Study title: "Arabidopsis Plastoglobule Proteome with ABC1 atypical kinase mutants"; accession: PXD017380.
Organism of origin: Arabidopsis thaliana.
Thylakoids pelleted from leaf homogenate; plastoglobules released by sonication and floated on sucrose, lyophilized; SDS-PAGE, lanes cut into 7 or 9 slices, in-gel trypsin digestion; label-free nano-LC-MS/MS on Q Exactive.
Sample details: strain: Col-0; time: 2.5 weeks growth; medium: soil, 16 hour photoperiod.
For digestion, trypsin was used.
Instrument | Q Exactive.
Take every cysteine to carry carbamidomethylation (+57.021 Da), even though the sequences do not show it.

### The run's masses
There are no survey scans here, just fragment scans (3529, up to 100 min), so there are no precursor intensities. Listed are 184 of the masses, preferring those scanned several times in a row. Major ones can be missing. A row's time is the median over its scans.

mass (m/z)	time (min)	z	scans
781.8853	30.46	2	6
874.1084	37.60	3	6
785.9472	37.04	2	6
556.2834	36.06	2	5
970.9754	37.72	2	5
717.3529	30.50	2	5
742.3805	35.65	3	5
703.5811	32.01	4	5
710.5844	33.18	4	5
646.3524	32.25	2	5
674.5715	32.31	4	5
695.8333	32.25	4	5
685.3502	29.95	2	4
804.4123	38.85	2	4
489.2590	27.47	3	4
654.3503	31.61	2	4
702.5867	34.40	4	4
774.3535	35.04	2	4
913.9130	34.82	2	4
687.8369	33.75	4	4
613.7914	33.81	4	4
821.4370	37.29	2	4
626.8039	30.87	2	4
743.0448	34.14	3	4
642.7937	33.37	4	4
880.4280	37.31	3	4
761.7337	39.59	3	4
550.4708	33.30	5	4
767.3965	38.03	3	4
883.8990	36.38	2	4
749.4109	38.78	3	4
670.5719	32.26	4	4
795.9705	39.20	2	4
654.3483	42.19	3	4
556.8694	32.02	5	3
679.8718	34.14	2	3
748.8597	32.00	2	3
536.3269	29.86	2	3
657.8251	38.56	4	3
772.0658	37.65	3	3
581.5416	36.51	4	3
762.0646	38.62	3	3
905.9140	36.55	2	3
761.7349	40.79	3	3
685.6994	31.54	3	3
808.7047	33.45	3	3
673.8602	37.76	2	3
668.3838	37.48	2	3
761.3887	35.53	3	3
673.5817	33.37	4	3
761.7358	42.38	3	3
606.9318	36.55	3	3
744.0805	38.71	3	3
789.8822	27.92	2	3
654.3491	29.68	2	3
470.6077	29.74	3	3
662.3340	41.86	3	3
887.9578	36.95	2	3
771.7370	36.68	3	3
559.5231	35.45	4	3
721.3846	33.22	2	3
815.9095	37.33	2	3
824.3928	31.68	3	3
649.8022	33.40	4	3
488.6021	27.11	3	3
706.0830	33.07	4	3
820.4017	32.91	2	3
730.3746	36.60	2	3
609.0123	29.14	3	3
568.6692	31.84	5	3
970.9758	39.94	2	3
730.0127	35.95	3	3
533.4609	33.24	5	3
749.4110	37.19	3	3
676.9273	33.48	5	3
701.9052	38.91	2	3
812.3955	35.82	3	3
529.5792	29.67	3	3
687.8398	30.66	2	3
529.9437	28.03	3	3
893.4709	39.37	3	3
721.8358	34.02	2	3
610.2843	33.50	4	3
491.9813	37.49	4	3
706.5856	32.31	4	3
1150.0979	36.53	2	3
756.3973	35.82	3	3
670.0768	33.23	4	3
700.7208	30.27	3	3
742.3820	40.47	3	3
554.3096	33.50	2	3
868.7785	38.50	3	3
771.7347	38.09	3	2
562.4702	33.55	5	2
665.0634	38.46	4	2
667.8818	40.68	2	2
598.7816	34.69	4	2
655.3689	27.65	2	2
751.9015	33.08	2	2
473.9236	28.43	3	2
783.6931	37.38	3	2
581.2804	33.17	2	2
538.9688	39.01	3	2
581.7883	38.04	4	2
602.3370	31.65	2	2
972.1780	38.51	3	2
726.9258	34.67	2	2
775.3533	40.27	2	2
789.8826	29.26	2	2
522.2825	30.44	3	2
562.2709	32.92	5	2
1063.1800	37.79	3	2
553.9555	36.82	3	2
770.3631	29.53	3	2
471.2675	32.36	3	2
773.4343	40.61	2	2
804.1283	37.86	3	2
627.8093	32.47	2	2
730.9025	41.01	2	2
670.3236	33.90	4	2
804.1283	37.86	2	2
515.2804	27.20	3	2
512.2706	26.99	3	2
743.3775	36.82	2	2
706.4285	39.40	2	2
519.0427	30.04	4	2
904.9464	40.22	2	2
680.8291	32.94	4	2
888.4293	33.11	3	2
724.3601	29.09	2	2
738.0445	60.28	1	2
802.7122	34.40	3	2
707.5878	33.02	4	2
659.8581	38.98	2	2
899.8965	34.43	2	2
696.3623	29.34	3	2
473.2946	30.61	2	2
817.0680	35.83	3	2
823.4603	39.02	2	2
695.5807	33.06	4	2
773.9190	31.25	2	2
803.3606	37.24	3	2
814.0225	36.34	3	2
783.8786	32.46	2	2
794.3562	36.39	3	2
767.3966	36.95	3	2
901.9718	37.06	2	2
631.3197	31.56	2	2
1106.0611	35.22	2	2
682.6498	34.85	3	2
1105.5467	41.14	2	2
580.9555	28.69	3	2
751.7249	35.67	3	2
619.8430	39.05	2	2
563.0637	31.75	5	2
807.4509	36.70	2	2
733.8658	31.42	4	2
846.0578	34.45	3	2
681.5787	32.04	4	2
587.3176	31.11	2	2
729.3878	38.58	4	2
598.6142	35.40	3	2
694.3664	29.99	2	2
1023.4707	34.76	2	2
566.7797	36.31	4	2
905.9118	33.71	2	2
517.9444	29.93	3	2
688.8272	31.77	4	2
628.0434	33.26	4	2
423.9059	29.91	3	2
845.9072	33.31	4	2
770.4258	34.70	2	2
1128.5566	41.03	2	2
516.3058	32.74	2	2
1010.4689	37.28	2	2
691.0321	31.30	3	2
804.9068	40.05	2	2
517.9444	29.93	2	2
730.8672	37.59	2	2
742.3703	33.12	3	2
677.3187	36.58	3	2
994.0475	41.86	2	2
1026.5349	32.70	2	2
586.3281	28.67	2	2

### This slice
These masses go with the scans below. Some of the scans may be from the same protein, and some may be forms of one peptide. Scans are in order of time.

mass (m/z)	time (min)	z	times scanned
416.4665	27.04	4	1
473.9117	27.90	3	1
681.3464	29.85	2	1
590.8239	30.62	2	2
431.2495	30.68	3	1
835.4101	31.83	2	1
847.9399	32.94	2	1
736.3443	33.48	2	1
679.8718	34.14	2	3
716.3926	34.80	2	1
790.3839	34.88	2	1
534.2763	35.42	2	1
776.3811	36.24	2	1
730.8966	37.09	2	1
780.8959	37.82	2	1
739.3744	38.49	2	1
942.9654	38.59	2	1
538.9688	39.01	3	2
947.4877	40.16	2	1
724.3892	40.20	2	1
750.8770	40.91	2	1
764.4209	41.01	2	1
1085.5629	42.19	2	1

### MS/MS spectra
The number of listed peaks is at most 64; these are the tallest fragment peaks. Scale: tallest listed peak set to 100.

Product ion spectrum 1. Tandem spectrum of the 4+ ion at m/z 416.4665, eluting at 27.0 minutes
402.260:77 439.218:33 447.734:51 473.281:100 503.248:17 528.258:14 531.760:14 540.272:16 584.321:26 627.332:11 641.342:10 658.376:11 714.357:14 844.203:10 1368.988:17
Annotated peaks:
* 473.281 = y4
* 439.218 = b7 2+
* 584.321 = y5-NH3
* 503.248 = b8 2+
* 714.357 = b6
* 531.760 = b9 2+
* 528.258 = b4
* 627.332 = b5
* 658.376 = y6
* 641.342 = y6-NH3
Candidates: {"DKFHVSYQGQALNR": "secure, 99%"}
Protein: ACT domain-containing protein ACR12 (ACR12, Q9LZ23)

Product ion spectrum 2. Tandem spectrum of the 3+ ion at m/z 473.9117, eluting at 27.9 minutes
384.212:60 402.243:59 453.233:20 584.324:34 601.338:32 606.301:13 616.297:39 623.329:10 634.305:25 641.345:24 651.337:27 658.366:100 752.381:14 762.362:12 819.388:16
Annotated peaks:
* 658.366 = y6
* 384.212 = b3
* 402.243 = y3
* 616.297 = b5-H2O
* 584.324 = y5-NH3
* 601.338 = y5
* 634.305 = b5
* 641.345 = y6-NH3
* 453.233 = b4-H2O
* 819.388 = b7
* 762.362 = b6
Candidates: {"FHVSYQGQALNR": "probable, 90%"}
Protein: ACT domain-containing protein ACR12 (ACR12, Q9LZ23)

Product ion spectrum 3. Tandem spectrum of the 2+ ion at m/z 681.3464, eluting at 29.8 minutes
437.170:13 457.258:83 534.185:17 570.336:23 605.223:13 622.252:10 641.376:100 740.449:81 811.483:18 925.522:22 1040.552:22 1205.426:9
Annotated peaks:
* 641.376 = y7
* 457.258 = y5
* 740.449 = y8
* 570.336 = y6
* 1040.552 = y11
* 925.522 = y10
* 811.483 = y9
* 534.185 = b5-NH3
* 605.223 = b6-NH3
* 437.170 = b4
* 622.252 = b6
Candidates: {"TGYDNAVALPAGGR": "secure, 99%"}
Protein: Oxygen-evolving enhancer protein 1-1, chloroplastic (PSBO1, P23321) (or a close relative)

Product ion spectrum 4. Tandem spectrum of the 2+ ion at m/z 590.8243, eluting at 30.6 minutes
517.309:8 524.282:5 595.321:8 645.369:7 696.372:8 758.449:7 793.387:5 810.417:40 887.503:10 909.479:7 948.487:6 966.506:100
Annotated peaks:
* 966.506 = y9
* 810.417 = y7
* 595.321 = y5
* 696.372 = y6
* 909.479 = y8
* 948.487 = y9-H2O
* 524.282 = y4
* 793.387 = y7-NH3
Candidates: {"TIGVNTATFTR": "secure, 99%"}
Protein: Protease Do-like 5, chloroplastic (DEGP5, Q9SEL7)

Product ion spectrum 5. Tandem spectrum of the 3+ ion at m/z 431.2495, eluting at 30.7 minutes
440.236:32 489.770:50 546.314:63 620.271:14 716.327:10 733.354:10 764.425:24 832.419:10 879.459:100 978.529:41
Annotated peaks:
* 879.459 = y7
* 546.314 = y9 2+
* 489.770 = y8 2+
* 978.529 = y8
* 440.236 = y7 2+
* 764.425 = y6
Candidates: {"TVLVDNKDFLK": "probable, 90%"}
Protein: Lactoylglutathione lyase GLX1 (GLX1, O65398)

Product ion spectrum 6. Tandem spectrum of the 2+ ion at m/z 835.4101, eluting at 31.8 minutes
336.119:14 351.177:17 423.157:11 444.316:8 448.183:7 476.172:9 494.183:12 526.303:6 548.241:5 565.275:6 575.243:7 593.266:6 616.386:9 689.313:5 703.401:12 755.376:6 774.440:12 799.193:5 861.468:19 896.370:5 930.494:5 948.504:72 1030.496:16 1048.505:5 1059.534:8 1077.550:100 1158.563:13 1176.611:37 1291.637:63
Annotated peaks:
* 1077.550 = y11
* 948.504 = y10
* 1291.637 = y13
* 1176.611 = y12
* 861.468 = y9
* 336.119 = internal GYD
* 494.183 = b5
* 774.440 = y8
* 703.401 = y7
* 476.172 = b5-H2O
* 1059.534 = y11-H2O
* 444.316 = y4
* 575.243 = b6-H2O
* 593.266 = b6
* 896.370 = b9
* 930.494 = y10-H2O
Candidates: {"ASGYDVESSASGDAILK": "probable, 90%"}
Protein: Thiosulfate/3-mercaptopyruvate sulfurtransferase 1, mitochondrial (STR1, O64530)

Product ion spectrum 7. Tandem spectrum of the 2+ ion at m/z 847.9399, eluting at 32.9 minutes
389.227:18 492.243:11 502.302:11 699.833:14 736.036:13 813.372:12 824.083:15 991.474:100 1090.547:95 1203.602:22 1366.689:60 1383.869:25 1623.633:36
Annotated peaks:
* 991.474 = y9
* 1090.547 = y10
* 1366.689 = y12
* 1203.602 = y11
* 502.302 = y4
* 492.243 = b5
Candidates: {"GASIYIVGDSTEINQK": "probable, 90%"}
Protein: Probable inactive shikimate kinase like 2, chloroplastic (SKL2, O82290)

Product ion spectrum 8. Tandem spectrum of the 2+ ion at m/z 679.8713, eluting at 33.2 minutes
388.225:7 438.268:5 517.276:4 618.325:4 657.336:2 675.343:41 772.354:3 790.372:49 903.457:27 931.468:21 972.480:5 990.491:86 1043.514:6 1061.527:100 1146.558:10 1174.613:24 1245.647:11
Annotated peaks:
* 1061.527 = y11
* 990.491 = y10
* 790.372 = y8
* 675.343 = y7
* 903.457 = y9
* 1174.613 = y12
* 1245.647 = y13
* 1043.514 = y11-H2O
* 438.268 = b5-H2O
* 972.480 = y10-H2O
* 618.325 = y6
* 517.276 = y5
* 772.354 = y8-H2O
* 657.336 = y7-H2O
Candidates: {"IAIASLDGTEVGGR": "secure, 99%"}
Protein: Pyruvate dehydrogenase E1 component subunit alpha (AT9943_LOCUS7, A0A7G2DRX4)

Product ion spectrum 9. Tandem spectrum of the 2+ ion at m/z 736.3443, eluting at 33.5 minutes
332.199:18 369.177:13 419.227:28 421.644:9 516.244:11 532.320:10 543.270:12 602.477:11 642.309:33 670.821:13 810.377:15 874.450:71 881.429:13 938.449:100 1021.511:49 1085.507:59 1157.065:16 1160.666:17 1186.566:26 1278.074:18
Annotated peaks:
* 938.449 = y9
* 874.450 = y9-CH4SO
* 1085.507 = y10
* 1021.511 = y10-CH4SO
* 642.309 = y12 2+
* 419.227 = y4
* 1186.566 = y11
* 332.199 = y3
* 810.377 = y7
* 670.821 = y13 2+
* 881.429 = y8
* 543.270 = y10 2+
Candidates: {"MGPTFGAM[Oxidation]MISGQK": "uncertain, 50%", "MGPTFGAMM[Oxidation]ISGQK": "uncertain, 50%"}
Protein: Thiamine thiazole synthase, chloroplastic (THI1, Q38814)

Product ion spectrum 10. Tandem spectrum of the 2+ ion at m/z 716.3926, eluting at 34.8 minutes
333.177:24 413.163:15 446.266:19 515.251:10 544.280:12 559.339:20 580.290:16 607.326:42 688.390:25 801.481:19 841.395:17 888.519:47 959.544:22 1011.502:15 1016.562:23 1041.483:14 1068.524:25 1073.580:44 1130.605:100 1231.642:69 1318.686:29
Annotated peaks:
* 1130.605 = y12
* 1231.642 = y13
* 888.519 = y8
* 1073.580 = y11
* 607.326 = y13-H2O 2+
* 1318.686 = y14
* 688.390 = y6
* 333.177 = y3
* 1016.562 = y10
* 959.544 = y9
* 559.339 = y5
* 446.266 = y4
* 801.481 = y7
* 544.280 = b7
Candidates: {"ISTGGGASLELLEGK": "secure, 99%"}
Protein: Phosphoglycerate kinase 1, chloroplastic (PGK1, Q9LD57) (or a close relative)

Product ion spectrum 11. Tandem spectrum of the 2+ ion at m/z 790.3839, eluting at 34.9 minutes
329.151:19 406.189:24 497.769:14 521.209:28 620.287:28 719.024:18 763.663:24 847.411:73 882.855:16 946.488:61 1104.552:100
Annotated peaks:
* 1104.552 = y10
* 847.411 = b8
* 946.488 = y8
* 620.287 = y5
* 521.209 = y4
* 406.189 = y3
* 329.151 = b3
Candidates: {"VDNFGTVNLVDACR": "secure, 99%"}
Protein: Uncharacterized protein At2g34460, chloroplastic (At2g34460, Q8H124)

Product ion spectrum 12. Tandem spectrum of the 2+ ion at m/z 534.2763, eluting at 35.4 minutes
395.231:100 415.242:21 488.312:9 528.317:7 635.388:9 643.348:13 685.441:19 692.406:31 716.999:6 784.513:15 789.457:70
Annotated peaks:
* 395.231 = y7 2+
* 789.457 = y7
* 692.406 = y6
* 643.348 = internal PGFLID
* 635.388 = y5
* 488.312 = y4
Candidates: {"YDPGFLIDK": "secure, 99%"}
Protein: Probable protein phosphatase 2C 26 (At2g30170, O64730)

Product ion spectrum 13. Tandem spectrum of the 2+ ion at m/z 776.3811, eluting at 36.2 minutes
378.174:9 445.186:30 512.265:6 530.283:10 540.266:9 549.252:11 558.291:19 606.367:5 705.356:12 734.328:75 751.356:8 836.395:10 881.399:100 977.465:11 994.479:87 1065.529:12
Annotated peaks:
* 881.399 = y8
* 994.479 = y9
* 734.328 = y7
* 445.186 = b4
* 549.252 = y5
* 977.465 = y9-NH3
* 540.266 = b5-H2O
Candidates: {"LDTDILFGQNAGCK": "probable, 90%"}
Protein: Phosphoglycolate phosphatase 2 (PGLP2, Q8GWU0)

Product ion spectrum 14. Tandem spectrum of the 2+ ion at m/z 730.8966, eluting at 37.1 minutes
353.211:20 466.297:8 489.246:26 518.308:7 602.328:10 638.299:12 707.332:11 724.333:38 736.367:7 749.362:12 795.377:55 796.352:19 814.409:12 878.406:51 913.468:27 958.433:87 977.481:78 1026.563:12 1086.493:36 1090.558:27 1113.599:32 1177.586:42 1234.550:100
Annotated peaks:
* 977.481 = y8
* 878.406 = y7
* 1177.586 = y10
* 1113.599 = y10-CH4SO
* 1090.558 = y9
* 489.246 = y4
* 814.409 = y7-CH4SO
* 1026.563 = y9-CH4SO
* 749.362 = y6
* 602.328 = y5
Candidates: {"VALSIVEM[Oxidation]LGQER": "secure, 99%"}
Protein: At5g45170 (At5g45170, Q6NMA9)

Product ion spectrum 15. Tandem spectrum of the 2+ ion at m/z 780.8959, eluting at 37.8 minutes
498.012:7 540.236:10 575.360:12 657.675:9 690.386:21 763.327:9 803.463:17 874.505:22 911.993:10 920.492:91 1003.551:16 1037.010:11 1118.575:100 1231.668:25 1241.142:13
Annotated peaks:
* 1118.575 = y10
* 1231.668 = y11
* 874.505 = y8
* 690.386 = y6
* 803.463 = y7
* 1003.551 = y9
* 575.360 = y5
* 540.236 = b5-H2O
Candidates: {"EAEIDEALDISSIR": "secure, 99%"}
Protein: Translation initiation factor IF3-2, chloroplastic (IF3-2, O82234)

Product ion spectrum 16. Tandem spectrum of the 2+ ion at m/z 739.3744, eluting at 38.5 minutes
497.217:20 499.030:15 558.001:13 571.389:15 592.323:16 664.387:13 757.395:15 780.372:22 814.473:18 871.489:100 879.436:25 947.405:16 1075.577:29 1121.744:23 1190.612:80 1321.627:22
Annotated peaks:
* 871.489 = y9
* 1190.612 = y12
* 1075.577 = y11
* 1321.627 = y13
* 814.473 = y8
* 571.389 = y5
Candidates: {"GVMDGFGGADLTIPK": "probable, 90%"}
Protein: At5g45170 (At5g45170, Q6NMA9)

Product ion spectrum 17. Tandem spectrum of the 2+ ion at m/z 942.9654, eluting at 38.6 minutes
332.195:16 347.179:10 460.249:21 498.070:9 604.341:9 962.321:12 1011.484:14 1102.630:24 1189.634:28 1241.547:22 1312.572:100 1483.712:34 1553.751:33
Annotated peaks:
* 1312.572 = y12
* 1553.751 = y15
* 1241.547 = y11
* 460.249 = b5
* 332.195 = b3
* 1011.484 = y9
Candidates: {"AFIAGIADDNGYGW[Dioxidation]AIAK": "outside chance, 35%"}
Protein: Enoyl-[acyl-carrier-protein] reductase [NADH], chloroplastic (MOD1, Q9SLA8), if the peptide is right

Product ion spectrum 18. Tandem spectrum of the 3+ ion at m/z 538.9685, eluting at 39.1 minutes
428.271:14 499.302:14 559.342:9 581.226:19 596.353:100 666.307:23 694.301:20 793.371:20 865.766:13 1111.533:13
Annotated peaks:
* 596.353 = y6
* 666.307 = a7
* 793.371 = b8
* 694.301 = b7
* 499.302 = y5
Candidates: {"ALEGADLVIIPAGVPR + an aluminium ion in place of three protons (+23.958 Da) (site open)": "uncertain, 40%"}
Protein: Malate dehydrogenase 1, mitochondrial (At1g53240, Q9ZP06) (or a close relative), if the peptide is right

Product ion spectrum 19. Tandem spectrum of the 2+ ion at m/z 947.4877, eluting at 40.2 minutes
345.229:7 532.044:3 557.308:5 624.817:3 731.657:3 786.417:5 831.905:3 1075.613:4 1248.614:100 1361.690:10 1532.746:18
Annotated peaks:
* 1248.614 = y10
* 1532.746 = y13
* 1361.690 = y11
* 345.229 = y3
* 557.308 = y5
* 786.417 = y7
* 624.817 = y10 2+
Candidates: {"VYVGNLPW[Dioxidation]FTQPDGLR": "uncertain, 40%"}
Protein: Pyruvate dehydrogenase E1 component subunit alpha (AT9943_LOCUS7, A0A7G2DRX4), if the peptide is right

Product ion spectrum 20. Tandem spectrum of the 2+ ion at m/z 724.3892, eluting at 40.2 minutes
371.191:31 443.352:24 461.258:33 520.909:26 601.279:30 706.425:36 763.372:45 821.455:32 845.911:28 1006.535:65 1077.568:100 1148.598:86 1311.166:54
Annotated peaks:
* 1077.568 = y9
* 1148.598 = y10
* 1006.535 = y8
* 706.425 = y5
* 821.455 = y6
* 371.191 = b4
Candidates: {"EAVAANADWLIFK": "probable, 90%"}
Protein: Phosphoserine phosphatase, chloroplastic (PSP, O82796)

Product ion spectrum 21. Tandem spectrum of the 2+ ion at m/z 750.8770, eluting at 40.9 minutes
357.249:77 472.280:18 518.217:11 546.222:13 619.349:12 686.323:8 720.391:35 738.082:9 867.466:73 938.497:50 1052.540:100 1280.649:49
Annotated peaks:
* 1052.540 = y9
* 357.249 = y3
* 867.466 = y7
* 938.497 = y8
* 1280.649 = y11
* 720.391 = y6
* 472.280 = y4
* 546.222 = b5-NH3
* 619.349 = y5
Candidates: {"GYDLNAFTFDPIK": "secure, 99%"}
Protein: Thiamine thiazole synthase, chloroplastic (THI1, Q38814)

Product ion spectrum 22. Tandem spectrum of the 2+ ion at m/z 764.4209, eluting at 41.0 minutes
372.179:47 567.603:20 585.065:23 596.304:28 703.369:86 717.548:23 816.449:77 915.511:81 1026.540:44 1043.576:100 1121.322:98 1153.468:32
Annotated peaks:
* 1043.576 = y9
* 703.369 = y6
* 915.511 = y8
* 816.449 = y7
* 372.179 = b3
* 1026.540 = y9-NH3
* 596.304 = b5-NH3
Candidates: {"EELLQVLGLQEEK": "probable, 90%"}
Protein: Protein LPA3 (LPA3, Q8H0W0)

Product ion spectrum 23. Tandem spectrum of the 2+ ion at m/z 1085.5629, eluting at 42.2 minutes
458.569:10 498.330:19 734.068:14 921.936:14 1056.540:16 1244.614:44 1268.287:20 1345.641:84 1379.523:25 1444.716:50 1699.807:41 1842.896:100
Annotated peaks:
* 1842.896 = y18
* 1345.641 = y13
* 1444.716 = y14
* 1244.614 = y12
* 1056.540 = y10
Candidates: {"EVVPGMIVTGMEVAEIDGAPR": "probable, 90%"}
Protein: Thiamine thiazole synthase, chloroplastic (THI1, Q38814)

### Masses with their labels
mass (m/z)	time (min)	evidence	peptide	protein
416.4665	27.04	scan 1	DKFHVSYQGQALNR	ACR12
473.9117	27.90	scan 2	FHVSYQGQALNR	ACR12
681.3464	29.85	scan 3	TGYDNAVALPAGGR	PSBO1 (or a close relative)
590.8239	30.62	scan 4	TIGVNTATFTR	DEGP5
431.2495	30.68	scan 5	TVLVDNKDFLK	GLX1
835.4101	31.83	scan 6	ASGYDVESSASGDAILK	STR1
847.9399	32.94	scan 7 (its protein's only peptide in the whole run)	GASIYIVGDSTEINQK	SKL2 (rests on one peptide)
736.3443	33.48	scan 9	MGPTFGAM[Oxidation]MISGQK (site uncertain)	THI1
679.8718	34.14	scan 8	IAIASLDGTEVGGR	Pyruvate dehydrogenase E1 component subunit alpha (A0A7G2DRX4)
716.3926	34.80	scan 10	ISTGGGASLELLEGK	PGK1 (or a close relative)
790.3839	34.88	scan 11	VDNFGTVNLVDACR	At2g34460
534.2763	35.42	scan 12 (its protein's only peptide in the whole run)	YDPGFLIDK	At2g30170 (rests on one peptide)
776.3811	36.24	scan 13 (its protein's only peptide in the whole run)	LDTDILFGQNAGCK	PGLP2 (rests on one peptide)
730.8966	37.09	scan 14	VALSIVEM[Oxidation]LGQER	At5g45170 (Q6NMA9)
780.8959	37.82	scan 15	EAEIDEALDISSIR	IF3-2
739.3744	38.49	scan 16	GVMDGFGGADLTIPK	At5g45170 (Q6NMA9)
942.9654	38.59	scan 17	AFIAGIADDNGYGW[Dioxidation]AIAK (only a guess)	MOD1, if the peptide is right
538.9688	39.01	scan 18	ALEGADLVIIPAGVPR and an aluminium ion in place of three protons (+23.958 Da), position not fixed by the fragments (only a guess)	At1g53240 (or a close relative), if the peptide is right
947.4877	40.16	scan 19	VYVGNLPW[Dioxidation]FTQPDGLR (only a guess)	Pyruvate dehydrogenase E1 component subunit alpha (A0A7G2DRX4), if the peptide is right
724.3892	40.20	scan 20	EAVAANADWLIFK	PSP
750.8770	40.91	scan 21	GYDLNAFTFDPIK	THI1
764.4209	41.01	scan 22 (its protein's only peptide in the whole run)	EELLQVLGLQEEK	LPA3 (rests on one peptide)
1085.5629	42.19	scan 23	EVVPGMIVTGMEVAEIDGAPR	THI1

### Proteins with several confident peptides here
- Scans 1 and 2: 2 peptides of ACT domain-containing protein ACR12 (ACR12, Q9LZ23). These scans cover residues 264-277 of its 301 residues.
- Scans 9, 21 and 23: 3 peptides of Thiamine thiazole synthase, chloroplastic (THI1, Q38814). These scans cover residues 50-62 and 275-309 of its 349 residues.
- Scans 14 and 16: 2 peptides of At5g45170 (At5g45170, Q6NMA9). These scans cover residues 209-221 and 351-365 of its 372 residues.